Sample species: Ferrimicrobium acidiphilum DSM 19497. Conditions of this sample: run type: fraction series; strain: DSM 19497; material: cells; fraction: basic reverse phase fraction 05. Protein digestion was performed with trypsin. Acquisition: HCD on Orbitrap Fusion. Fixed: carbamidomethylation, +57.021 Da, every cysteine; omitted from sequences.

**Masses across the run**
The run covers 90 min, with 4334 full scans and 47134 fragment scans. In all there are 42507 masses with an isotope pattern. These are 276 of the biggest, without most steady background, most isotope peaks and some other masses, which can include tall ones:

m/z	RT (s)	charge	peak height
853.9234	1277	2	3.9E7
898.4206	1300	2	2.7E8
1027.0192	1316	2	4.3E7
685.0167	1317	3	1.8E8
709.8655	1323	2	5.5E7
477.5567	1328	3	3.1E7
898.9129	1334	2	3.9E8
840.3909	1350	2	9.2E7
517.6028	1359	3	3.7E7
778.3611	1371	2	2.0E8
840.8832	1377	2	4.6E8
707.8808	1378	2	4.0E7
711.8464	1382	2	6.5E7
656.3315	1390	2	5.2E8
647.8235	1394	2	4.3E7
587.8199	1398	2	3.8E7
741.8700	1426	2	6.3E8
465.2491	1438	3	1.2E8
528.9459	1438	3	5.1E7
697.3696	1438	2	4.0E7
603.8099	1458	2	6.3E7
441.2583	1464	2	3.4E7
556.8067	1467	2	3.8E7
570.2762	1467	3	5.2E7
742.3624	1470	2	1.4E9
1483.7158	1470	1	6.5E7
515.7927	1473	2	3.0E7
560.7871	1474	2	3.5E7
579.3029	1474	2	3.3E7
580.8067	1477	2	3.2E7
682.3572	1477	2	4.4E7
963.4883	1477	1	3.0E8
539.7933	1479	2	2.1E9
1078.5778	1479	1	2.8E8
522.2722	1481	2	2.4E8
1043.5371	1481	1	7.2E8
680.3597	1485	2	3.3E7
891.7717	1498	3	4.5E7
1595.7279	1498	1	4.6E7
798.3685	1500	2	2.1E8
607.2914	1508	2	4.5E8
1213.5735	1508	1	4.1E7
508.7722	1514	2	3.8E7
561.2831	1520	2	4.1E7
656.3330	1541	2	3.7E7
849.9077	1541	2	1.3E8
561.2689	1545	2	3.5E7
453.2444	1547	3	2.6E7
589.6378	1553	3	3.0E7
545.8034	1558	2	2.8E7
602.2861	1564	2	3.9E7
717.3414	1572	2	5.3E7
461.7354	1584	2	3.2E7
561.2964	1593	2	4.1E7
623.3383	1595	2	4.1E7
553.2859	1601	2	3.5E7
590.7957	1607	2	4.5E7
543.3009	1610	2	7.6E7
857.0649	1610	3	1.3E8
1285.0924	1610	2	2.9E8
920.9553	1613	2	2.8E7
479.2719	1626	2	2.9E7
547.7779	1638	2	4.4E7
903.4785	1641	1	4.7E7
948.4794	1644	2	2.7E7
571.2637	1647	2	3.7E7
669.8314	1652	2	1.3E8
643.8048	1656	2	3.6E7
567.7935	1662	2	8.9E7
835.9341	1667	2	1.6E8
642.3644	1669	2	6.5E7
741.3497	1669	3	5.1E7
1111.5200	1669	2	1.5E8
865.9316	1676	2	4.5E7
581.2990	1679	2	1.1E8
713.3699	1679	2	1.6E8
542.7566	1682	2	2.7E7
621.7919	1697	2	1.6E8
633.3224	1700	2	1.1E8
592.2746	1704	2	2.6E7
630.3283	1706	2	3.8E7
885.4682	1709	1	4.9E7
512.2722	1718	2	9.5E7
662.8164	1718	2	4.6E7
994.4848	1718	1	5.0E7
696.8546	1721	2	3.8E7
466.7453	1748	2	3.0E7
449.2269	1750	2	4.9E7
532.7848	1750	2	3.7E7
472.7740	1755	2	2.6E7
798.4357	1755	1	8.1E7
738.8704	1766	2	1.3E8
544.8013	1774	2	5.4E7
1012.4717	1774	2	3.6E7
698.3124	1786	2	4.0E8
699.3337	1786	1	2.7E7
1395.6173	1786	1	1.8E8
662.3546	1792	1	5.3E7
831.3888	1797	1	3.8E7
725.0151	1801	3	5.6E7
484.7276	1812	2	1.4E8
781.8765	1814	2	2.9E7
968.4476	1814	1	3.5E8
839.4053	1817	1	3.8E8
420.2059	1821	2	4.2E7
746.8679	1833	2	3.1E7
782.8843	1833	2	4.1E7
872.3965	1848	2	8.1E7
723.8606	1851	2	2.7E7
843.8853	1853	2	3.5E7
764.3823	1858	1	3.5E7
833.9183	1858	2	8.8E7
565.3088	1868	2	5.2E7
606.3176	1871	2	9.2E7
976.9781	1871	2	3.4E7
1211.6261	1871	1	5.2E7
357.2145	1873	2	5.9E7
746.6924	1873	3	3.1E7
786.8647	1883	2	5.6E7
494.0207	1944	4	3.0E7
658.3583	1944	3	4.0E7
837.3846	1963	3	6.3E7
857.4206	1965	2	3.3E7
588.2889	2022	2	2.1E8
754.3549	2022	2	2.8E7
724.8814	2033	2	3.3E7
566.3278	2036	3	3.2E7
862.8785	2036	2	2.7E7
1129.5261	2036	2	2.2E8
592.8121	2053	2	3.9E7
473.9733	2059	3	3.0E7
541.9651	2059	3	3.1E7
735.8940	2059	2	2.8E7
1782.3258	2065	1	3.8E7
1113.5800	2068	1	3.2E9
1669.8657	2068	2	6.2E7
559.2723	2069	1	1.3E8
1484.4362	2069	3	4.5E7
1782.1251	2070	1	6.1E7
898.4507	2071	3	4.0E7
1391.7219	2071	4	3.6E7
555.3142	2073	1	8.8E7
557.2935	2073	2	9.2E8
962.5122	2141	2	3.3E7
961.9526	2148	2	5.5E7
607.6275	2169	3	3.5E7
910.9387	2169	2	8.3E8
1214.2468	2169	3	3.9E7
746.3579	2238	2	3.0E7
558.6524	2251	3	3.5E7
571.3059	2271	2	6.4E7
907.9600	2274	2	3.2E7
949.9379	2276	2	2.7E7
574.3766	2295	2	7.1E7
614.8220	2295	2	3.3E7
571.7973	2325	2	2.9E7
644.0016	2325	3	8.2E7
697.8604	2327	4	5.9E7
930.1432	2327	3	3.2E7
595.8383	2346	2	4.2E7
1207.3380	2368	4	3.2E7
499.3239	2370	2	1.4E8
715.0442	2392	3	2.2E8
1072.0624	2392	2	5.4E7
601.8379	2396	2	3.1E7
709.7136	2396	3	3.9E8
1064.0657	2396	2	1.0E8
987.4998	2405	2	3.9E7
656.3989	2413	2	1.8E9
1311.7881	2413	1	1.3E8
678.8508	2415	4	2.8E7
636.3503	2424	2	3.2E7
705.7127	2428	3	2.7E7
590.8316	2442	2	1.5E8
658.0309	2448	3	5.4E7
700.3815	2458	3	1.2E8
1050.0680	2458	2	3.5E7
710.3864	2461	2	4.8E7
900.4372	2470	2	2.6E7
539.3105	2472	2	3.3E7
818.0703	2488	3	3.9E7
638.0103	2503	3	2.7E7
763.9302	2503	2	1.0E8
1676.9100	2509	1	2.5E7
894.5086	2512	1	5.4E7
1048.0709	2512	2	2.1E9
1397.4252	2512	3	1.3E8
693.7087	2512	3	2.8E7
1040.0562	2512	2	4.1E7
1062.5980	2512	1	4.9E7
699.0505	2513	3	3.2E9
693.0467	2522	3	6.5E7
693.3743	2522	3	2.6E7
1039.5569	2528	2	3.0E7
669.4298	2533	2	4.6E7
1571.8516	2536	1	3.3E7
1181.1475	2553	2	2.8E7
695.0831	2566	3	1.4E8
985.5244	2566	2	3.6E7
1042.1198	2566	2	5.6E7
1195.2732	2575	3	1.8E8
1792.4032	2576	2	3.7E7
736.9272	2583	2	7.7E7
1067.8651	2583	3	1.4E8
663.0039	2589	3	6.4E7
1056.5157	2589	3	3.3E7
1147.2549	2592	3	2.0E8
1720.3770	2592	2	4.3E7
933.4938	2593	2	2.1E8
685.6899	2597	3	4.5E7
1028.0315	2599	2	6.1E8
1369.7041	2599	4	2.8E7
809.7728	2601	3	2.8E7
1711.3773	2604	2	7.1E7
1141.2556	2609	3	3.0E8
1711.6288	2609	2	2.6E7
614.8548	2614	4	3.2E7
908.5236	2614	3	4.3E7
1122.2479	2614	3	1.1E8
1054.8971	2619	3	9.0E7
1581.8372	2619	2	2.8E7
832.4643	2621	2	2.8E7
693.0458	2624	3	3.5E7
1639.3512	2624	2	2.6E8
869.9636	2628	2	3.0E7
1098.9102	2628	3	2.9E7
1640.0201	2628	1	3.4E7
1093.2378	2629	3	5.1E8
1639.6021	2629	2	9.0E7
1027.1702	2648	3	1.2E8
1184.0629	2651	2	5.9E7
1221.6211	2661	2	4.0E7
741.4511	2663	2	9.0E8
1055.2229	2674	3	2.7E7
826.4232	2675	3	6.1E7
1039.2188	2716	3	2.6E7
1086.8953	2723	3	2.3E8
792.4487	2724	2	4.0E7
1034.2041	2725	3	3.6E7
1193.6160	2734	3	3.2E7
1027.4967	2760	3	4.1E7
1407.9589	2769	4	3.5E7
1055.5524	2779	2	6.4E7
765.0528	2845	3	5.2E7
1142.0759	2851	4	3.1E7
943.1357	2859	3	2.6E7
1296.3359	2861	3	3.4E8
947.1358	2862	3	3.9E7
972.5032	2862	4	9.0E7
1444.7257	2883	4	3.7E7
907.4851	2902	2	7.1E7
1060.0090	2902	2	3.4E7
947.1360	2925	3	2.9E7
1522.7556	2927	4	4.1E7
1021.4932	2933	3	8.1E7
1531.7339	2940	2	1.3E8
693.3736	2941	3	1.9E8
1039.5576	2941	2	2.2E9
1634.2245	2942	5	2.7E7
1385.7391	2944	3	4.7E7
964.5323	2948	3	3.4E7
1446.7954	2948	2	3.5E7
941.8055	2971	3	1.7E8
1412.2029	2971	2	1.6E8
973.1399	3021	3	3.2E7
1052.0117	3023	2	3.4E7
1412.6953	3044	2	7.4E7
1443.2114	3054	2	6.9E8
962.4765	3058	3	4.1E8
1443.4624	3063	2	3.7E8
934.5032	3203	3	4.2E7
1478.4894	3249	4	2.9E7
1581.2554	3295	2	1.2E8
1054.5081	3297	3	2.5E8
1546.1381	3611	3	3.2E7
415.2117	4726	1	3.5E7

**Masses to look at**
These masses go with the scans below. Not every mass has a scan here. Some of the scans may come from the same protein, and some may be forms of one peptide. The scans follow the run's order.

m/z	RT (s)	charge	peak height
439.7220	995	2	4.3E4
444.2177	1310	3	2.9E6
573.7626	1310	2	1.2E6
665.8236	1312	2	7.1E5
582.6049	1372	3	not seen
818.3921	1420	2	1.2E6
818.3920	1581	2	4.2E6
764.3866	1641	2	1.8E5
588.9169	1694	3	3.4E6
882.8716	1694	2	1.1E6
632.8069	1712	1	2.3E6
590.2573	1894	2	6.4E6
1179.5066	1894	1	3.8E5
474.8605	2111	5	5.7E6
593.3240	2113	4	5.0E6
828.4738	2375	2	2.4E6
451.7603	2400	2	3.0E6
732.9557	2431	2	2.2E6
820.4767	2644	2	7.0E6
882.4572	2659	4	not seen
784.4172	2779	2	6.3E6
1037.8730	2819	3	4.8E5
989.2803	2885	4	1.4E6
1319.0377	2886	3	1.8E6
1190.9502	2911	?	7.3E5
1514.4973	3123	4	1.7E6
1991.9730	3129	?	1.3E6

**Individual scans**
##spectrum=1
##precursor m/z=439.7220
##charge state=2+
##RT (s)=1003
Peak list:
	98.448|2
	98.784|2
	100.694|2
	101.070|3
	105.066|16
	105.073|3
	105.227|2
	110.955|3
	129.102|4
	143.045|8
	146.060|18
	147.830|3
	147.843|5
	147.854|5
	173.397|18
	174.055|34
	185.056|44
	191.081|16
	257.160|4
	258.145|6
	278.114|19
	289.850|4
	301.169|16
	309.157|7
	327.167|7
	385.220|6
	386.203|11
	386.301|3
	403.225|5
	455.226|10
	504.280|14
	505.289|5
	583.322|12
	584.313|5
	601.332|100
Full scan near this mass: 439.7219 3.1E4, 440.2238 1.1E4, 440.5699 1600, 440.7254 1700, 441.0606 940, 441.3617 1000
What each peak is: none
First choice: no confident match

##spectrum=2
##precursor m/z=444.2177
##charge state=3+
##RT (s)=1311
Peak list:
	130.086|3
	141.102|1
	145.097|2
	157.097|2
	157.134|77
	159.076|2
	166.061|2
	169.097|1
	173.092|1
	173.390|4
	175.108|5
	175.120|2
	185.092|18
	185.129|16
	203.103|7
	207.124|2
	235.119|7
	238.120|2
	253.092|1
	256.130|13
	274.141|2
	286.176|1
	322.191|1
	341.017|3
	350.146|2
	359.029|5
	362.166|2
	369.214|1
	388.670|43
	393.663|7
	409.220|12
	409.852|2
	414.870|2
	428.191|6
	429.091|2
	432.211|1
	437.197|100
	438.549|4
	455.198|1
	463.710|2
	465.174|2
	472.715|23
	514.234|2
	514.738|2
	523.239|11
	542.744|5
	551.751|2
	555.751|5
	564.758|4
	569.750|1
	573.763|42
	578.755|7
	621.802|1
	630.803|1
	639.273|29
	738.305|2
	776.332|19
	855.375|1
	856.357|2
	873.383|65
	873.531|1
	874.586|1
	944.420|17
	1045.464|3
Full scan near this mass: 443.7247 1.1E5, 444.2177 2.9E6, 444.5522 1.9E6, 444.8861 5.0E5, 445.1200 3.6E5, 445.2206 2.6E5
What each peak is:
m/z 175.120: y1+ +R
m/z 322.191: y2+ +F
m/z 409.220: y3+ +S
m/z 639.273: y5+ +DD
m/z 776.332: y6+ +H
m/z 388.670: y6++
m/z 873.383: y7+ +P
m/z 437.197: y7++
m/z 944.420: y8+ +A
m/z 472.715: y8++
m/z 1045.464: y9+ +T
m/z 523.239: y9++
m/z 573.763: y10++ +T
m/z 185.129: b2+ +AI
m/z 286.176: b3+ +T
m/z 855.375: y7-H2O+
m/z 856.357: y7-NH3+
m/z 428.191: y7-H2O++
m/z 463.710: y8-H2O++
m/z 514.234: y9-H2O++
m/z 564.758: y10-H2O++
m/z 369.214: b4-H2O+
m/z 157.134: a2+
m/z 141.102: int. AP-CO
m/z 145.097: int. TA-CO
m/z 169.097: int. AP
m/z 173.092: int. TA
m/z 175.108: int. TT-CO
m/z 185.092: int. TT-H2O
m/z 203.103: int. TT
m/z 207.124: int. PH-CO
m/z 235.119: int. PH
m/z 253.092: int. HD
m/z 256.130: int. TTA-H2O
m/z 274.141: int. TTA
m/z 350.146: int. PHD
m/z 465.174: int. PHDD
m/z 514.738: y9-H2O++ isotope
First choice: AITTAPHDDSFR
How sure: 0.99
Alternative assignments: -

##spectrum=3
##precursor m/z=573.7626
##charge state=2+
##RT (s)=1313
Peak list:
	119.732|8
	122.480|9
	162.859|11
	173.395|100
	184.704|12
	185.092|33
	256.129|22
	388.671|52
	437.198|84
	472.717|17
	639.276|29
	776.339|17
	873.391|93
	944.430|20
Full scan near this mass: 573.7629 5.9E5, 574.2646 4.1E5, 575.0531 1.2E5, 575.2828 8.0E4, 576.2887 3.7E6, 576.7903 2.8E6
Against scan 2, the neutral mass is about 184.12 Da lighter. The two peak together, so the shorter may have broken off the longer in the ion source. The peaks in common include that scan's y5+, y6+, y6++, y7+, y7++, y8+ and y8++.
What each peak is:
m/z 639.276: y5+
m/z 776.339: y6+ +H
m/z 388.671: y6++
m/z 873.391: y7+ +P
m/z 437.198: y7++
m/z 944.430: y8+ +A
m/z 472.717: y8++
m/z 185.092: b2-H2O+
m/z 256.129: b3-H2O+
First choice: TTAPHDDSFR
How sure: 0.90
Alternative assignments: -

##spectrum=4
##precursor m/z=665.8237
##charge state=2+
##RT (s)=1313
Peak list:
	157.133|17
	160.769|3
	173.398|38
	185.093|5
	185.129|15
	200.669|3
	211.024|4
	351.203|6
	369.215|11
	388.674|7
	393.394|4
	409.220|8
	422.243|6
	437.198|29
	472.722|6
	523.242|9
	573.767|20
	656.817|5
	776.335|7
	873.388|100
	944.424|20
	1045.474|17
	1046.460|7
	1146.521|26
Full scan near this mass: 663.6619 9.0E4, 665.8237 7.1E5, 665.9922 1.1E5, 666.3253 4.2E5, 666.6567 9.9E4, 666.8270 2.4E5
Same neutral mass as scan 2, in a different charge state and at about the same time. The peaks in common include scan 2's y6++, y7+, y7++, y8+, y8++, y9+, y9++ and y10++.
What each peak is:
m/z 409.220: y3+ +SFR
m/z 776.335: y6+ +HDD
m/z 388.674: y6++
m/z 873.388: y7+ +P
m/z 437.198: y7++
m/z 944.424: y8+ +A
m/z 472.722: y8++
m/z 1045.474: y9+ +T
m/z 523.242: y9++
m/z 1146.521: y10+ +T
m/z 573.767: y10++
m/z 185.129: b2+ +AI
m/z 369.215: b4-H2O+
m/z 157.133: a2+
m/z 656.817: precursor-H2O++
First choice: AITTAPHDDSFR
How sure: 0.99
Alternative assignments: -

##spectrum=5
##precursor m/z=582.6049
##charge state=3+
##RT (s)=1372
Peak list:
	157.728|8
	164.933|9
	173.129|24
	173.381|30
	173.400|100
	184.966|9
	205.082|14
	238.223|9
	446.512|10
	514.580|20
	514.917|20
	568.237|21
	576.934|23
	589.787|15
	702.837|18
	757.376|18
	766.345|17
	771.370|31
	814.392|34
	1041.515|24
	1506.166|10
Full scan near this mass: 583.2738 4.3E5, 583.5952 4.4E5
What each peak is:
m/z 205.082: y2+ +AD
m/z 568.237: y5+ +PEH
m/z 814.392: b7+
m/z 1041.515: b9+ +IN
m/z 589.787: b10++ +H
m/z 702.837: b12++ +PE
m/z 771.370: b13++ +H
m/z 576.934: precursor-NH3+++
First choice: SARPTWDINHPEHAD
How sure: 0.90
Alternative assignments: -

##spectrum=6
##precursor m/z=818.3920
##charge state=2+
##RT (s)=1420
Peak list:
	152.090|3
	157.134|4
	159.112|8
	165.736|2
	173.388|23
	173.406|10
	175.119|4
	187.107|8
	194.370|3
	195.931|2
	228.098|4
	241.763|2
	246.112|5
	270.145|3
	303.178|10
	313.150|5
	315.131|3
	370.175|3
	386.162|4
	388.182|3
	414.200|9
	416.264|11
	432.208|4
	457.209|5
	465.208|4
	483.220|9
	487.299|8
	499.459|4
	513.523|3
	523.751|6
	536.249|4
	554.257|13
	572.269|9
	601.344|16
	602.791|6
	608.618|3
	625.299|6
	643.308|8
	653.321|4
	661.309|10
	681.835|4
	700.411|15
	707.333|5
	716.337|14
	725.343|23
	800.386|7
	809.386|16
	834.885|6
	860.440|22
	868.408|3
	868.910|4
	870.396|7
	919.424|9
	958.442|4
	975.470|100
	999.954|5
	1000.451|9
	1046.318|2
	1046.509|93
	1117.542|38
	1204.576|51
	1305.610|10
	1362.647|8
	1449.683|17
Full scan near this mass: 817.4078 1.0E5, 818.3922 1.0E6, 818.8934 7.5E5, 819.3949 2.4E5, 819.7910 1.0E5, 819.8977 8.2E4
What each peak is:
m/z 175.119: y1+ +R
m/z 303.178: y2+ +Q
m/z 416.264: y3+ +L
m/z 487.299: y4+ +A
m/z 601.344: y5+ +N
m/z 700.411: y6+ +V
m/z 860.440: y7+ +C
m/z 975.470: y8+ +N[+0.9840]
m/z 1046.509: y9+ +A
m/z 523.751: y9++
m/z 1117.542: y10+ +A
m/z 1204.576: y11+ +S
m/z 602.791: y11++
m/z 1305.610: y12+ +T
m/z 653.321: y12++
m/z 1362.647: y13+ +G
m/z 681.835: y13++
m/z 1449.683: y14+ +S
m/z 725.343: y14++
m/z 187.107: b2+ +SV
m/z 432.208: b5+ +SGT
m/z 661.309: b8+ +SAA
m/z 958.442: y8-NH3+
m/z 716.337: y14-H2O++
m/z 313.150: b4-H2O+
m/z 414.200: b5-H2O+
m/z 572.269: b7-H2O+
m/z 643.308: b8-H2O+
m/z 159.112: a2+
m/z 809.386: precursor-H2O++
First choice: SVSGTSAAN[+0.9840]CVNALQR
How sure: 0.99
Alternative assignments: -

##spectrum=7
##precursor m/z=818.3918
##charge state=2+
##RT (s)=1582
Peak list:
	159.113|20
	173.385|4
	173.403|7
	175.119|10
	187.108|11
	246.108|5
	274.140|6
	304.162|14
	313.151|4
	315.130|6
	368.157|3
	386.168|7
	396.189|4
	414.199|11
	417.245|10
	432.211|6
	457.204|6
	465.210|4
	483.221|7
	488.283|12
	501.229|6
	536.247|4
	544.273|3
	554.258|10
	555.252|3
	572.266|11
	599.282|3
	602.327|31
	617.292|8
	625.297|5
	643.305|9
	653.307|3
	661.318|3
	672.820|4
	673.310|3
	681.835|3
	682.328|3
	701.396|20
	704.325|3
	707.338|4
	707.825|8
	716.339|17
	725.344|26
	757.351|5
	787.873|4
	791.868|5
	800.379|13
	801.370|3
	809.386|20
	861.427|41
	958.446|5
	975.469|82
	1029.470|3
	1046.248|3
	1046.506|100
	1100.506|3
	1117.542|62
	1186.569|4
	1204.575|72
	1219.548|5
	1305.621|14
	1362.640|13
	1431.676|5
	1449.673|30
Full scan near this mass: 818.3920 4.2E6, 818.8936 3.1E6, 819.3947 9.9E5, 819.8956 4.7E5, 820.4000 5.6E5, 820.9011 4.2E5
Same precursor as scan 6, but 3 min later. A modification may sit on another residue here, which would move the fragments between the two sites. Recurring here: that scan's y8+, y9+, y10+, y11+, y12+, y13+, y14+ and y14++.
What each peak is:
m/z 175.119: y1+ +R
m/z 304.162: y2+ +Q[+0.9840]
m/z 417.245: y3+ +L
m/z 488.283: y4+ +A
m/z 602.327: y5+ +N
m/z 701.396: y6+ +V
m/z 861.427: y7+ +C
m/z 975.469: y8+ +N
m/z 1046.506: y9+ +A
m/z 1117.542: y10+ +A
m/z 1204.575: y11+ +S
m/z 1305.621: y12+ +T
m/z 1362.640: y13+ +G
m/z 1449.673: y14+ +S
m/z 725.344: y14++
m/z 187.108: b2+ +SV
m/z 274.140: b3+ +S
m/z 432.211: b5+ +GT
m/z 661.318: b8+ +SAA
m/z 1219.548: b13+
m/z 958.446: y8-NH3+
m/z 1029.470: y9-NH3+
m/z 1100.506: y10-NH3+
m/z 1186.569: y11-H2O+
m/z 672.820: y13-H2O++
m/z 673.310: y13-NH3++
m/z 1431.676: y14-H2O+
m/z 716.339: y14-H2O++
m/z 313.151: b4-H2O+
m/z 414.199: b5-H2O+
m/z 501.229: b6-H2O+
m/z 572.266: b7-H2O+
m/z 643.305: b8-H2O+
m/z 757.351: b9-H2O+
m/z 159.113: a2+
m/z 809.386: precursor-H2O++
m/z 246.108: int. SGT
First choice: SVSGTSAANCVNALQ[+0.9840]R
How sure: 0.99
Alternative assignments: -

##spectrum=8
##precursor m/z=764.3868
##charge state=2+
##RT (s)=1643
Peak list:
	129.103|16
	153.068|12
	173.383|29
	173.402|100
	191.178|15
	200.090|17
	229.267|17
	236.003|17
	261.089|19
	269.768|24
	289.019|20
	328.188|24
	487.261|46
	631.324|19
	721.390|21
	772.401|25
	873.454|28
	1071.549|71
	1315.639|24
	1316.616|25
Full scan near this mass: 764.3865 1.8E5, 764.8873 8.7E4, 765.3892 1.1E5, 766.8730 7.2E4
What each peak is:
m/z 487.261: y4+
m/z 772.401: y7+ +GLD
m/z 873.454: y8+ +T
m/z 1071.549: y10+ +PT
m/z 1315.639: y12+ +DE
m/z 328.188: b3+ +VLD
First choice: VLDEPTTGLDPQSR
How sure: 0.90
Alternative assignments: -

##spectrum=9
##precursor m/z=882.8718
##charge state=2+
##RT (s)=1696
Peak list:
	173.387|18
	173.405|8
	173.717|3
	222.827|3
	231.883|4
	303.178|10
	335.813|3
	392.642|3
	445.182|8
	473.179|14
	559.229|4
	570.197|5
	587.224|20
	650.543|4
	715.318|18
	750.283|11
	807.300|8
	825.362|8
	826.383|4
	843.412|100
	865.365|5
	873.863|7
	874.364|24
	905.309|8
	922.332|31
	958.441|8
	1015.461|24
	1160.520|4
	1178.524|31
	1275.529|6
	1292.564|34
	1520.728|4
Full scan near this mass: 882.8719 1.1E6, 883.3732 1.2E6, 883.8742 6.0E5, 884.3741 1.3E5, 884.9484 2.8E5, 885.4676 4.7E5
What each peak is:
m/z 303.178: y2+ +QR
m/z 843.412: y6+
m/z 958.441: y7+ +D
m/z 1015.461: y8+ +G
m/z 1178.524: y9+ +Y
m/z 1292.564: y10+ +N
m/z 715.318: y11++ +H
m/z 825.362: y13++ +GY
m/z 473.179: b4+
m/z 587.224: b5+ +N
m/z 750.283: b6+ +Y
m/z 807.300: b7+ +G
m/z 922.332: b8+ +D
m/z 826.383: y6-NH3+
m/z 1160.520: y9-H2O+
m/z 570.197: b5-NH3+
m/z 905.309: b8-NH3+
m/z 445.182: a4+
m/z 559.229: a5+
m/z 873.863: precursor-H2O++
m/z 874.364: precursor-NH3++
First choice: N[+0.9840]GYHNYGDPWQEQR
How sure: 0.99
Alternative assignments: -

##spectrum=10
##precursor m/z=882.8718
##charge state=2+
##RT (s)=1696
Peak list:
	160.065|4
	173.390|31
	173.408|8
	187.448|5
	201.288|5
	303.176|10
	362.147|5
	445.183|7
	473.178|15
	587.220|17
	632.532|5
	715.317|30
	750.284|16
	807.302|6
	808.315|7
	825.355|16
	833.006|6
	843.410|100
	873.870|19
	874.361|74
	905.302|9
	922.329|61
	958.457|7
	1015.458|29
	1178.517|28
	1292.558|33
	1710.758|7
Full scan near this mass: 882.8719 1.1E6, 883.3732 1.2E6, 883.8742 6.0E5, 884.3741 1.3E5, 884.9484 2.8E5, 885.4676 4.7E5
The same precursor as scan 9 and at about the same time. The peaks in common include that scan's b8+, y2+, y6+, y8+, y9+, y10+, y11++ and y13++.
What each peak is:
m/z 303.176: y2+ +QR
m/z 843.410: y6+
m/z 1015.458: y8+ +GD
m/z 1178.517: y9+ +Y
m/z 1292.558: y10+ +N
m/z 715.317: y11++ +H
m/z 825.355: y13++ +GY
m/z 473.178: b4+
m/z 587.220: b5+ +N
m/z 750.284: b6+ +Y
m/z 807.302: b7+ +G
m/z 922.329: b8+ +D
m/z 905.302: b8-NH3+
m/z 445.183: a4+
m/z 873.870: precursor-H2O++
m/z 874.361: precursor-NH3++
First choice: N[+0.9840]GYHNYGDPWQEQR
How sure: 0.99
Alternative assignments: -

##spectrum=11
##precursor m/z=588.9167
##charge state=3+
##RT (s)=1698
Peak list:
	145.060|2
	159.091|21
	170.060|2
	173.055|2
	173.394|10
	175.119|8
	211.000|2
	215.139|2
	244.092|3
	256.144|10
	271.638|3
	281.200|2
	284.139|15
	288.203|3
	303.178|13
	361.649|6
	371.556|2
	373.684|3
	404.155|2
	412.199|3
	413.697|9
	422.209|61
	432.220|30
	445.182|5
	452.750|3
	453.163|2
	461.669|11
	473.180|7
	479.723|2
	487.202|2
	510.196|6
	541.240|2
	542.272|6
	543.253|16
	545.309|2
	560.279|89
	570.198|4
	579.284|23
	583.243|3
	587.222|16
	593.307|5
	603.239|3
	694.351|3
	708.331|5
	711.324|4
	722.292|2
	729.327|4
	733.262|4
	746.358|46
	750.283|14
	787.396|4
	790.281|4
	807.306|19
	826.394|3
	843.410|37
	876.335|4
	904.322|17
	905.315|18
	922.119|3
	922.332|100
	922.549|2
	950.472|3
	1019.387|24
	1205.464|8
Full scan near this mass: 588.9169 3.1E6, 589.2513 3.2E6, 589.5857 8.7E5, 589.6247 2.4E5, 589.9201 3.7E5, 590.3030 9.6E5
The same neutral mass as scan 9, at another charge and at about the same time. Shared peaks include scan 9's b4+, b5+, b6+, b7+, b8+, y2+ and y6+.
What each peak is:
m/z 175.119: y1+ +R
m/z 303.178: y2+ +Q
m/z 432.220: y3+ +E
m/z 560.279: y4+ +Q
m/z 746.358: y5+ +W
m/z 373.684: y5++
m/z 843.410: y6+ +P
m/z 422.209: y6++
m/z 479.723: y7++ +D
m/z 173.055: b2+ +N[+0.9840]G
m/z 473.180: b4+ +YH
m/z 587.222: b5+ +N
m/z 750.283: b6+ +Y
m/z 807.306: b7+ +G
m/z 404.155: b7++
m/z 922.332: b8+ +D
m/z 461.669: b8++
m/z 1019.387: b9+ +P
m/z 510.196: b9++
m/z 1205.464: b10+ +W
m/z 603.239: b10++
m/z 542.272: y4-H2O+
m/z 543.253: y4-NH3+
m/z 271.638: y4-H2O++
m/z 729.327: y5-NH3+
m/z 413.697: y6-NH3++
m/z 570.198: b5-NH3+
m/z 733.262: b6-NH3+
m/z 790.281: b7-NH3+
m/z 904.322: b8-H2O+
m/z 145.060: a2+
m/z 445.182: a4+
m/z 722.292: a6+
m/z 583.243: precursor-NH3+++
m/z 256.144: int. PW-CO
m/z 284.139: int. PW
m/z 412.199: int. PWQ
m/z 541.240: int. PWQE
m/z 159.091: immonium W
First choice: N[+0.9840]GYHNYGDPWQEQR
How sure: 0.98
Alternative assignments: -

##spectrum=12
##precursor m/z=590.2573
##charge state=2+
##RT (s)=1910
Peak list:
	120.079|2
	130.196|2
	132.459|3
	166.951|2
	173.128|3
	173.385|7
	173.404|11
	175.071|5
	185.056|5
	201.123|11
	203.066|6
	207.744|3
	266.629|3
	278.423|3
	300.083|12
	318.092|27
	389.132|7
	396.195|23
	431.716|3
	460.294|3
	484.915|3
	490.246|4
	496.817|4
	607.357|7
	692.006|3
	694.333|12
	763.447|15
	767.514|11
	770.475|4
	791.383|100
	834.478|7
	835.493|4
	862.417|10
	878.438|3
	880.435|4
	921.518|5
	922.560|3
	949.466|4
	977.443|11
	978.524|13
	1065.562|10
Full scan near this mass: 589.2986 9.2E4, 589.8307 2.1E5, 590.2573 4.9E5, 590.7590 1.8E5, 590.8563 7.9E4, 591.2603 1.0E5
What each peak is:
m/z 490.246: y3+ +WER
m/z 694.333: y5+ +GF
m/z 791.383: y6+ +P
m/z 396.195: y6++
m/z 862.417: y7+ +A
m/z 431.716: y7++
m/z 977.443: y8+ +D
m/z 203.066: b2+ +DS
m/z 318.092: b3+ +D
m/z 389.132: b4+ +A
m/z 185.056: b2-H2O+
m/z 300.083: b3-H2O+
m/z 175.071: a2+
m/z 120.079: immonium F
First choice: DSDAPGFWER
How sure: 0.99
Alternative assignments: -

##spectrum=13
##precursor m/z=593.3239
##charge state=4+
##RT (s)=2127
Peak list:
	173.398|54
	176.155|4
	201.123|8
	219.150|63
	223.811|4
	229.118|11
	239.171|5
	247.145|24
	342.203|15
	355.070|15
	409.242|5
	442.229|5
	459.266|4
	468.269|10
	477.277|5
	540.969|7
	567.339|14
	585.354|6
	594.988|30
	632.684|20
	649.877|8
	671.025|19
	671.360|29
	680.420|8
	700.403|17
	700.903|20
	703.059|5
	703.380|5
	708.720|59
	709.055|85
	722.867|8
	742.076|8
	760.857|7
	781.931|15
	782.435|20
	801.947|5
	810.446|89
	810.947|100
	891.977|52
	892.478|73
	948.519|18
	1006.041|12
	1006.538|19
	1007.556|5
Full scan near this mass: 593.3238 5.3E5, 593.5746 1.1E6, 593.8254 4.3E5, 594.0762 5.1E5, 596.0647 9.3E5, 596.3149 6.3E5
What each peak is:
m/z 468.269: y4+
m/z 567.339: y5+ +V
m/z 680.420: y6+ +L
m/z 409.242: y7++ +H
m/z 585.354: y10++ +RPV
m/z 649.877: y11++ +E
m/z 700.403: y12++ +T
m/z 781.931: y13++ +Y
m/z 810.446: y14++ +G
m/z 891.977: y15++ +Y
m/z 594.988: y15+++
m/z 948.519: y16++ +L
m/z 632.684: y16+++
m/z 1006.041: y17++ +D
m/z 671.025: y17+++
m/z 708.720: y18+++ +L
m/z 247.145: b2+ +FV
m/z 219.150: a2+
m/z 201.123: int. LD-CO
m/z 229.118: int. LD
m/z 342.203: int. LDL
m/z 671.360: y17+++ isotope
m/z 700.903: y12++ isotope
m/z 709.055: y18+++ isotope
m/z 782.435: y13++ isotope
m/z 810.947: y14++ isotope
m/z 892.478: y15++ isotope
m/z 1006.538: y17++ isotope
First choice: FVLDLYGYTERPVHLVGHVR
How sure: 0.99
Alternative assignments: -

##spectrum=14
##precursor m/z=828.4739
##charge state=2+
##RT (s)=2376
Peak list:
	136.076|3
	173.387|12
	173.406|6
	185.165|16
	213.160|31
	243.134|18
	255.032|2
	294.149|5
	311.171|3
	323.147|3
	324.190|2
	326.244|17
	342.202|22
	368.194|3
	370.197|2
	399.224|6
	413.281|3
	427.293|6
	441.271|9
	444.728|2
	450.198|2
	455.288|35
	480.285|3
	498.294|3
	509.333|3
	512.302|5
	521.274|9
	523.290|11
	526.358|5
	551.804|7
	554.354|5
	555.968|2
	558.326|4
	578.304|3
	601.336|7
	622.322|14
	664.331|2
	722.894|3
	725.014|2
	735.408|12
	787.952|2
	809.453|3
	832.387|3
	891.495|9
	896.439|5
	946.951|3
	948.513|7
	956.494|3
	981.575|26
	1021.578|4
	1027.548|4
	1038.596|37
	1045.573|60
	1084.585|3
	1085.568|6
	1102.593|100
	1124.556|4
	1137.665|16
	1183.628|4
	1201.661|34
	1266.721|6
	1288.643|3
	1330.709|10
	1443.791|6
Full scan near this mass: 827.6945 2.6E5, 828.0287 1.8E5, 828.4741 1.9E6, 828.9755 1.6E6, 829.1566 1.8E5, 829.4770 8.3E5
What each peak is:
m/z 294.149: y2+ +M[+15.9949]K
m/z 521.274: y4+ +NL
m/z 622.322: y5+ +T
m/z 735.408: y6+ +L
m/z 891.495: y8+ +GV
m/z 948.513: y9+ +G
m/z 1045.573: y10+ +P
m/z 523.290: y10++
m/z 1102.593: y11+ +G
m/z 551.804: y11++
m/z 1201.661: y12+ +V
m/z 601.336: y12++
m/z 1330.709: y13+ +E
m/z 1443.791: y14+ +L
m/z 213.160: b2+ +LV
m/z 326.244: b3+ +L
m/z 455.288: b4+ +E
m/z 554.354: b5+ +V
m/z 558.326: y5-CH4SO+
m/z 981.575: y10-CH4SO+
m/z 1038.596: y11-CH4SO+
m/z 1084.585: y11-H2O+
m/z 1085.568: y11-NH3+
m/z 1137.665: y12-CH4SO+
m/z 185.165: a2+
m/z 427.293: a4+
m/z 526.358: a5+
m/z 243.134: int. LE
m/z 311.171: int. VGPG
m/z 324.190: int. VLE-H2O
m/z 342.202: int. VLE
m/z 399.224: int. LEVG
m/z 441.271: int. VLEV
First choice: LVLEVGPGGVLTNLM[+15.9949]K
How sure: 0.99
Alternative assignments: -

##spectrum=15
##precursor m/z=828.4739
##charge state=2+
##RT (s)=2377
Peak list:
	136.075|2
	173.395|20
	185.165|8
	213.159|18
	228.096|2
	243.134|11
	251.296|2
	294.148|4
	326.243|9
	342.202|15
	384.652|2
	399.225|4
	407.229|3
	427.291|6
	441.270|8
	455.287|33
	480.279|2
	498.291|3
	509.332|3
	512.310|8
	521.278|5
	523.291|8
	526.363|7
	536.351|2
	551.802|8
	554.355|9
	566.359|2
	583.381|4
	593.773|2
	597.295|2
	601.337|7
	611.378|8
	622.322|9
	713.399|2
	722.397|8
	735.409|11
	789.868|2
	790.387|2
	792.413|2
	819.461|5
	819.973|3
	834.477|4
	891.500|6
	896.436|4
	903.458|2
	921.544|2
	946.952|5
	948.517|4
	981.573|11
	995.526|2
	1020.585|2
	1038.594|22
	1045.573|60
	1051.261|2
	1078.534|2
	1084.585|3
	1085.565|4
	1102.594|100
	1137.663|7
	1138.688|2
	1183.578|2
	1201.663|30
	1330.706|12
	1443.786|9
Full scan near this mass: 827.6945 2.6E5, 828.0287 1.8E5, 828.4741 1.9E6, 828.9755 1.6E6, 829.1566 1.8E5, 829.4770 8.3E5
The same precursor as scan 14 and at about the same time. Shared peaks include scan 14's y10+, y10++, y11+, y11++, y12+, y12++, y13+ and y14+.
What each peak is:
m/z 294.148: y2+ +M[+15.9949]K
m/z 407.229: y3+ +L
m/z 521.278: y4+ +N
m/z 622.322: y5+ +T
m/z 735.409: y6+ +L
m/z 834.477: y7+ +V
m/z 891.500: y8+ +G
m/z 948.517: y9+ +G
m/z 1045.573: y10+ +P
m/z 523.291: y10++
m/z 1102.594: y11+ +G
m/z 551.802: y11++
m/z 1201.663: y12+ +V
m/z 601.337: y12++
m/z 1330.706: y13+ +E
m/z 1443.786: y14+ +L
m/z 722.397: y14++
m/z 213.159: b2+ +LV
m/z 326.243: b3+ +L
m/z 455.287: b4+ +E
m/z 554.355: b5+ +V
m/z 611.378: b6+ +G
m/z 921.544: b10+
m/z 981.573: y10-CH4SO+
m/z 1038.594: y11-CH4SO+
m/z 1084.585: y11-H2O+
m/z 1085.565: y11-NH3+
m/z 1137.663: y12-CH4SO+
m/z 713.399: y14-H2O++
m/z 536.351: b5-H2O+
m/z 185.165: a2+
m/z 427.291: a4+
m/z 526.363: a5+
m/z 583.381: a6+
m/z 819.461: precursor-H2O++
m/z 243.134: int. LE
m/z 342.202: int. VLE
m/z 399.225: int. LEVG
m/z 441.270: int. VLEV
First choice: LVLEVGPGGVLTNLM[+15.9949]K
How sure: 0.99
Alternative assignments: -

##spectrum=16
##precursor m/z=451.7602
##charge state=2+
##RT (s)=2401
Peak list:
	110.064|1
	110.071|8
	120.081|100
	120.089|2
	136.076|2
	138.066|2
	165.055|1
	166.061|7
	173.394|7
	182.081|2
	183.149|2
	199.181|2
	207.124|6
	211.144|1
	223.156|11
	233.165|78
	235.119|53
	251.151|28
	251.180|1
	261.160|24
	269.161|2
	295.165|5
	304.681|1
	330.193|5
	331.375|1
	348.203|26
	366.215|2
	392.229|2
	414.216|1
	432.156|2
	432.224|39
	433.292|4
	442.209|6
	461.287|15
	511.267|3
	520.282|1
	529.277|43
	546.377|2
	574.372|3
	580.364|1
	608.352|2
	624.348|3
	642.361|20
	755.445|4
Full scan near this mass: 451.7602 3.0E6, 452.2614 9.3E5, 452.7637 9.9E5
What each peak is:
m/z 182.081: y1+ +Y
m/z 295.165: y2+ +L
m/z 432.224: y3+ +H
m/z 529.277: y4+ +P
m/z 642.361: y5+ +L
m/z 755.445: y6+ +L
m/z 261.160: b2+ +FL
m/z 608.352: b5+ +LPH
m/z 304.681: b5++
m/z 414.216: y3-H2O+
m/z 511.267: y4-H2O+
m/z 233.165: a2+
m/z 580.364: a5+
m/z 183.149: int. LP-CO
m/z 207.124: int. PH-CO
m/z 211.144: int. LP
m/z 223.156: int. HL-CO
m/z 235.119: int. PH
m/z 251.151: int. HL
m/z 348.203: int. LPH
m/z 461.287: int. LLPH
m/z 110.071: immonium H
m/z 120.081: immonium F
m/z 136.076: immonium Y
First choice: FLLPHLY
How sure: 0.99
Alternative assignments: -

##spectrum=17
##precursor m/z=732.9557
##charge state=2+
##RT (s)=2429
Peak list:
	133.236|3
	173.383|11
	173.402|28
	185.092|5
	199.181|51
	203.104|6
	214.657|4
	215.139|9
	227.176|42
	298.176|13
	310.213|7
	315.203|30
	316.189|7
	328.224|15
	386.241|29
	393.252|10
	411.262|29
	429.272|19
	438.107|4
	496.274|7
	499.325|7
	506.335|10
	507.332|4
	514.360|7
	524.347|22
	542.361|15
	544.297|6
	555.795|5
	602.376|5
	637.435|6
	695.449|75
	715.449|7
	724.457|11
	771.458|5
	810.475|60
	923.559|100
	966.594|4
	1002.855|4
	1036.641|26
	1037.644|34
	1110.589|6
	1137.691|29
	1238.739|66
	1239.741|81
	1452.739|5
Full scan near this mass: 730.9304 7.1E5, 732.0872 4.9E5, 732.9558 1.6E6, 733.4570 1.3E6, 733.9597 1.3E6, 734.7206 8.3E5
What each peak is:
m/z 315.203: y3+ +PAK
m/z 386.241: y4+ +A
m/z 499.325: y5+ +I
m/z 695.449: y7+ +PV
m/z 810.475: y8+ +D
m/z 923.559: y9+ +L
m/z 1036.641: y10+ +L
m/z 1137.691: y11+ +T
m/z 1238.739: y12+ +T
m/z 227.176: b2+ +LI
m/z 328.224: b3+ +T
m/z 429.272: b4+ +T
m/z 542.361: b5+ +L
m/z 966.594: b9+
m/z 298.176: y3-NH3+
m/z 310.213: b3-H2O+
m/z 411.262: b4-H2O+
m/z 524.347: b5-H2O+
m/z 637.435: b6-H2O+
m/z 199.181: a2+
m/z 514.360: a5+
m/z 185.092: int. TT-H2O
m/z 203.104: int. TT
m/z 215.139: int. IT
m/z 316.189: int. ITT
m/z 1037.644: y10+ isotope
m/z 1239.741: y12+ isotope
First choice: LITTLLDPVIAPAK
How sure: 0.99
Alternative assignments: -

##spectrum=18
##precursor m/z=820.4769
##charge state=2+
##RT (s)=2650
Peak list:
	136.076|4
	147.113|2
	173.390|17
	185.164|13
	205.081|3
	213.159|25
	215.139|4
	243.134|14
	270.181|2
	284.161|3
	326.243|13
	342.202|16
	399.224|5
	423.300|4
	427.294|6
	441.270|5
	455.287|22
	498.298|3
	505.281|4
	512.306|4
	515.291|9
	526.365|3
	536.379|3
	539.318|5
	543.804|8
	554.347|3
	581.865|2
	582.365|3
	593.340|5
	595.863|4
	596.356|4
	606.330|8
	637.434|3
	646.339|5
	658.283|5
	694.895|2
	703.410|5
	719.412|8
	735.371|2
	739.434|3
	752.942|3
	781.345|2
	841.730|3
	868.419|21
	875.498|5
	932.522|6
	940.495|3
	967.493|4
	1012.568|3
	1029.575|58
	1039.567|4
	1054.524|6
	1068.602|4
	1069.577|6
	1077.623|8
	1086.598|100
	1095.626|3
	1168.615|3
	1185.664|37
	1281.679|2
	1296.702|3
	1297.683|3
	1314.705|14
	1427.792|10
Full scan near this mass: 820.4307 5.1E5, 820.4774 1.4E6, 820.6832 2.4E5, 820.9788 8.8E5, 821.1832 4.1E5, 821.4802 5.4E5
Against scan 14, the neutral mass is about 15.99 Da lighter. The peaks in common include that scan's b2+, b3+ and b4+. Shifted by that mass: that scan's y4+ to 505.281, y5+ to 606.330, y6+ to 719.412, y8+ to 875.498, y9+ to 932.522.
What each peak is:
m/z 147.113: y1+ +K
m/z 505.281: y4+ +NLM
m/z 606.330: y5+ +T
m/z 719.412: y6+ +L
m/z 875.498: y8+ +GV
m/z 932.522: y9+ +G
m/z 1029.575: y10+ +P
m/z 515.291: y10++
m/z 1086.598: y11+ +G
m/z 543.804: y11++
m/z 1185.664: y12+ +V
m/z 593.340: y12++
m/z 1314.705: y13+ +E
m/z 1427.792: y14+ +L
m/z 213.159: b2+ +LV
m/z 326.243: b3+ +L
m/z 455.287: b4+ +E
m/z 1069.577: y11-NH3+
m/z 1296.702: y13-H2O+
m/z 1297.683: y13-NH3+
m/z 185.164: a2+
m/z 427.294: a4+
m/z 215.139: int. LT
m/z 243.134: int. LE
m/z 270.181: int. GVL
m/z 342.202: int. VLE
m/z 399.224: int. LEVG
m/z 441.270: int. VLEV
First choice: LVLEVGPGGVLTNLMK
How sure: 0.99
Alternative assignments: -

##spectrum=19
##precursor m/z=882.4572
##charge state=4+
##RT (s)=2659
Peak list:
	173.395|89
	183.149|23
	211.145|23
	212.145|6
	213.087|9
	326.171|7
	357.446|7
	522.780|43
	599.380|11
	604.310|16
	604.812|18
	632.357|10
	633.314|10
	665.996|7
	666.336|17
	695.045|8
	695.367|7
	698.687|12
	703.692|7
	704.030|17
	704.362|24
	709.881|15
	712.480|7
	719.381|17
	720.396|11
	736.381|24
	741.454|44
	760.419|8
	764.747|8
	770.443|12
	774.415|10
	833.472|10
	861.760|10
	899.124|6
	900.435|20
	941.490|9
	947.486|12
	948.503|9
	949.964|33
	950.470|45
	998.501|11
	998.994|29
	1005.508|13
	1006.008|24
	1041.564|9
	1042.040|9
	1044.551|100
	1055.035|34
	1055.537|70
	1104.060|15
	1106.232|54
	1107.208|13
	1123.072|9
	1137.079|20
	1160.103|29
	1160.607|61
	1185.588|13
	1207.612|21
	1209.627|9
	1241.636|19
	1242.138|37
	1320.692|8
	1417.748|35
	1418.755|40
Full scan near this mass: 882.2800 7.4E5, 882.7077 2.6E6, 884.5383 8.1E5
What each peak is:
m/z 632.357: y5+
m/z 719.381: y6+ +S
m/z 1044.551: y9+ +PDL
m/z 522.780: y9++
m/z 1207.612: y10+ +Y
m/z 604.310: y10++
m/z 1320.692: y11+ +I
m/z 1417.748: y12+ +P
m/z 211.145: b2+ +LP
m/z 1005.508: b18++
m/z 1055.035: b19++ +V
m/z 703.692: b19+++
m/z 1160.103: b21++ +PI
m/z 1241.636: b22++ +Y
m/z 183.149: a2+
m/z 326.171: int. EVP
m/z 604.812: y10++ isotope
m/z 704.030: b19+++ isotope
m/z 704.362: b19+++ 2nd isotope
m/z 1006.008: b18++ isotope
m/z 1055.537: b19++ isotope
m/z 1160.607: b21++ isotope
m/z 1242.138: b22++ isotope
m/z 1418.755: y12+ isotope
First choice: LPPGQYMTDRFPVLHAGEVPIYPDLSAWSLR with an M+1 precursor
How sure: 0.90
Alternative assignments: -

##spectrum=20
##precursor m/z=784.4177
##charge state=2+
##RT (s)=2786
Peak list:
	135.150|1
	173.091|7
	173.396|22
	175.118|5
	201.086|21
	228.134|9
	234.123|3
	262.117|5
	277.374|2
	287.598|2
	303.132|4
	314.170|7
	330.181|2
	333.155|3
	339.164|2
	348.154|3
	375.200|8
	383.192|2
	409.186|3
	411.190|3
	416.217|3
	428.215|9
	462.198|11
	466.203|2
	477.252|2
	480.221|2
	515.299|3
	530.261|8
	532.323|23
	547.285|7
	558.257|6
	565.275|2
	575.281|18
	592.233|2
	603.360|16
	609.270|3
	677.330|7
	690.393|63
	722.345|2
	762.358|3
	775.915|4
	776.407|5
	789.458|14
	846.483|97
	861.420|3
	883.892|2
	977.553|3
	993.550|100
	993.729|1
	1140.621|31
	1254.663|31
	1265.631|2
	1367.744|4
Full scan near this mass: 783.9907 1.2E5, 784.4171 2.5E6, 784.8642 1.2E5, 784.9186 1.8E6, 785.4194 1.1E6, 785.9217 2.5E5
What each peak is:
m/z 175.118: y1+ +R
m/z 532.323: y4+ +PFL
m/z 603.360: y5+ +A
m/z 690.393: y6+ +S
m/z 789.458: y7+ +V
m/z 846.483: y8+ +G
m/z 993.550: y9+ +F
m/z 1140.621: y10+ +F
m/z 1254.663: y11+ +N
m/z 1367.744: y12+ +I
m/z 201.086: b2+ +AE
m/z 314.170: b3+ +I
m/z 428.215: b4+ +N
m/z 575.281: b5+ +F
m/z 722.345: b6+ +F
m/z 515.299: y4-NH3+
m/z 411.190: b4-NH3+
m/z 558.257: b5-NH3+
m/z 861.420: b8-NH3+
m/z 173.091: a2+
m/z 547.285: a5+
m/z 228.134: int. IN
m/z 234.123: int. NF-CO
m/z 262.117: int. NF
m/z 375.200: int. INF
m/z 409.186: int. NFF
First choice: AEINFFGVSAPFLR
How sure: 0.99
Alternative assignments: -

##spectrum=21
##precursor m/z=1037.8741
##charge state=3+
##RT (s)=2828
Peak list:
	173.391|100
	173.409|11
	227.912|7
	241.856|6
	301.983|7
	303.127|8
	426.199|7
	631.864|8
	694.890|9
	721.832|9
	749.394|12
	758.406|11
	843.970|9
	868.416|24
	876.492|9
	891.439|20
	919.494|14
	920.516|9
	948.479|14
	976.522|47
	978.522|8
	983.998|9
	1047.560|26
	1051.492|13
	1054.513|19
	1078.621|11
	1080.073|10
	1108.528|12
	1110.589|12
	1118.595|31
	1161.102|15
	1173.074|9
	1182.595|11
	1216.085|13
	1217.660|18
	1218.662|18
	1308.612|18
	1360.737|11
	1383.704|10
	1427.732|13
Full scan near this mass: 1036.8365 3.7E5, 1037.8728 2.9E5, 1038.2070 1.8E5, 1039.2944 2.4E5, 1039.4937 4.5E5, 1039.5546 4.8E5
What each peak is:
m/z 749.394: y7+
m/z 919.494: y9+ +GL
m/z 976.522: y10+ +G
m/z 1047.560: y11+ +A
m/z 1118.595: y12+ +A
m/z 1217.660: y13+ +V
m/z 1080.073: y22++
m/z 891.439: b18++
m/z 1218.662: y13+ isotope
First choice: LGVAPQVCAGHSLGEYAALVAAGGLAFDAGLR
How sure: 0.90
Alternative assignments: -

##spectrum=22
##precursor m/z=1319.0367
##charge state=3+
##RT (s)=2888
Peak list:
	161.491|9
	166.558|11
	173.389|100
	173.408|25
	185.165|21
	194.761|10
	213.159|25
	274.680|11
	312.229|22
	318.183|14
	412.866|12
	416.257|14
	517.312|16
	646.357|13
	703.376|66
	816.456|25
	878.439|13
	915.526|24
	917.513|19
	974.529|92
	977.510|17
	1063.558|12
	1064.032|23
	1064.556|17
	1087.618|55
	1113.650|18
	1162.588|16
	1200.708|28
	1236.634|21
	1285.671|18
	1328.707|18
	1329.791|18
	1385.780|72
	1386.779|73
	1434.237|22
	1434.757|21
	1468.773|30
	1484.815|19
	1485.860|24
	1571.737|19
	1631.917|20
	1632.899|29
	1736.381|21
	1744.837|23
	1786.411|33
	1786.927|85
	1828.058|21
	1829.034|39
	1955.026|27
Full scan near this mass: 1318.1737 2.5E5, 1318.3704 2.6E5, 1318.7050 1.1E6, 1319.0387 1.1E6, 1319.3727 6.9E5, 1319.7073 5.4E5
What each peak is:
m/z 416.257: y3+ +QIR
m/z 517.312: y4+ +T
m/z 646.357: y5+ +E
m/z 703.376: y6+ +G
m/z 816.456: y7+ +I
m/z 917.513: y8+ +T
m/z 974.529: y9+ +G
m/z 1087.618: y10+ +L
m/z 1200.708: y11+ +L
m/z 1385.780: y13+ +GQ
m/z 1484.815: y14+ +V
m/z 1631.917: y15+ +F
m/z 1828.058: y17+ +PV
m/z 1786.411: y34++
m/z 213.159: b2+ +LV
m/z 312.229: b3+ +V
m/z 1113.650: b11+
m/z 1955.026: b19+
m/z 1064.032: b21++ +GD
m/z 1434.237: b28++
m/z 185.165: a2+
m/z 1386.779: y13+ isotope
m/z 1786.927: y34++ isotope
First choice: LVVAPSSGVFRPEAAN[+0.9840]CVVGDPVFVGQLLGTIGETQIR with an M+1 precursor
How sure: 0.40
Alternative assignments: LVVAPSSGVFRPEAANCVVGDPVFVGQLLGTIGETQIR with an M+2 precursor, probability 0.40; LVVAPSSGVFRPEAANCVVGDPVFVGQ[+0.9840]LLGTIGETQIR with an M+1 precursor, probability 0.05
A deamidated peptide is hard to tell from a heavier isotope of the unmodified one.

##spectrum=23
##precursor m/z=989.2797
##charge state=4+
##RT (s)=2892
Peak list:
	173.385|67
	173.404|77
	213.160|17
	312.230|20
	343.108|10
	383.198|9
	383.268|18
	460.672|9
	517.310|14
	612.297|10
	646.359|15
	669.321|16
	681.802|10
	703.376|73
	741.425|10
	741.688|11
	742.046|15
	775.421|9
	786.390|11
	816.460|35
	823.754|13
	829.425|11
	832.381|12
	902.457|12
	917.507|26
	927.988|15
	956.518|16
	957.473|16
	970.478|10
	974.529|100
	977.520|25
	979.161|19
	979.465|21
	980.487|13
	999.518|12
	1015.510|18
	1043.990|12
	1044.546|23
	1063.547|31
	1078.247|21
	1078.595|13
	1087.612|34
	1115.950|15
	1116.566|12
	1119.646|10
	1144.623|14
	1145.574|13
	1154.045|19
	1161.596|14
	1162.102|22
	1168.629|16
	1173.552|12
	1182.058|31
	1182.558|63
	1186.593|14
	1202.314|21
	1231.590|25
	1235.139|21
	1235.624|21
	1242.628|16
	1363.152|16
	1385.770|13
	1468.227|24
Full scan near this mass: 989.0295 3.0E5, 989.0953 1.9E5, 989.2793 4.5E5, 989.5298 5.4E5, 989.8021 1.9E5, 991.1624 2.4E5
What each peak is:
m/z 517.310: y4+
m/z 646.359: y5+ +E
m/z 703.376: y6+ +G
m/z 816.460: y7+ +I
m/z 917.507: y8+ +T
m/z 974.529: y9+ +G
m/z 1087.612: y10+ +L
m/z 1385.770: y13+ +GQL
m/z 999.518: y28+++
m/z 213.160: b2+ +LV
m/z 312.230: b3+ +V
m/z 383.268: b4+ +A
m/z 927.988: b18++
m/z 977.520: b19++ +V
m/z 1063.547: b21++ +GD
m/z 1161.596: b23++ +PV
m/z 1235.139: b24++ +F
m/z 956.518: y9-H2O+
m/z 1162.102: b23++ isotope
First choice: LVVAPSSGVFRPEAANCVVGDPVFVGQLLGTIGETQIR with an M+1 precursor
How sure: 0.90
Alternative assignments: -

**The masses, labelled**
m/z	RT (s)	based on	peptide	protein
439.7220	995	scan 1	no label	-
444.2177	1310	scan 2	AITTAPHDDSFR	Lipoprotein (A0A0D8FYD6)
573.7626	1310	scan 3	TTAPHDDSFR	Lipoprotein (A0A0D8FYD6)
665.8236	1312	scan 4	AITTAPHDDSFR	Lipoprotein (A0A0D8FYD6)
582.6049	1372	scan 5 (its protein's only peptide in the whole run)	SARPTWDINHPEHAD	ctaD1 (rests on one peptide)
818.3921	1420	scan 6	SVSGTSAAN[+0.9840]CVNALQR	Lipoprotein (A0A0D8FYD6)
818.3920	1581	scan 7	SVSGTSAANCVNALQ[+0.9840]R	Lipoprotein (A0A0D8FYD6)
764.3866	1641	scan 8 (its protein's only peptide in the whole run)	VLDEPTTGLDPQSR	drrA2 (rests on one peptide)
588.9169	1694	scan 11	N[+0.9840]GYHNYGDPWQEQR	yedY2
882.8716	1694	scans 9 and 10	N[+0.9840]GYHNYGDPWQEQR	yedY2
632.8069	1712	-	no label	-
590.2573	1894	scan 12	DSDAPGFWER	yedY2
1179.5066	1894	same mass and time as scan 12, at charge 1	DSDAPGFWER	yedY2
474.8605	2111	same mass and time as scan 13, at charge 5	FVLDLYGYTERPVHLVGHVR	Lipoprotein (A0A0D8FYD6)
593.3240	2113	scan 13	FVLDLYGYTERPVHLVGHVR	Lipoprotein (A0A0D8FYD6)
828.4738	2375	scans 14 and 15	LVLEVGPGGVLTNLM[+15.9949]K	baeC
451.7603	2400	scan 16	FLLPHLY	yedY2
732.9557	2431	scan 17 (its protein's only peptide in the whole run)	LITTLLDPVIAPAK	Transposase DDE domain protein (A0A0D8FRB5) (rests on one peptide)
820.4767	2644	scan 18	LVLEVGPGGVLTNLMK	baeC
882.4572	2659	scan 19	LPPGQYMTDRFPVLHAGEVPIYPDLSAWSLR with an M+1 precursor	yedY2
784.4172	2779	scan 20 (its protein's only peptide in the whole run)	AEINFFGVSAPFLR	acsA3 (rests on one peptide)
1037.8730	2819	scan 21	LGVAPQVCAGHSLGEYAALVAAGGLAFDAGLR	baeC
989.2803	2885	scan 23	LVVAPSSGVFRPEAANCVVGDPVFVGQLLGTIGETQIR with an M+1 precursor	baeC
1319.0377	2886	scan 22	LVVAPSSGVFRPEAAN[+0.9840]CVVGDPVFVGQLLGTIGETQIR with an M+1 precursor (uncertain)	baeC
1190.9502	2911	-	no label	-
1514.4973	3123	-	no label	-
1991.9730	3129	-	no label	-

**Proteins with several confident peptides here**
- Scans 2, 3, 4, 6, 7 and 13: 4 peptides of Lipoprotein (FEAC_01830, A0A0D8FYD6). These scans cover residues 28-55 and 94-113 of its 125 residues.
- Scans 9, 10, 11, 12, 16 and 19: 4 peptides of Sulfoxide reductase catalytic subunit YedY (yedY2, A0A0D8FVU4). These scans cover residues 21-51, 157-163 and 178-201 of its 205 residues.
- Scans 14, 15, 18, 21, 22 and 23: 3 peptides of [acyl-carrier-protein] S-malonyltransferase (baeC, A0A0D8FSJ5). These scans cover residues 76-107, 264-279 and 327-364 of its 401 residues.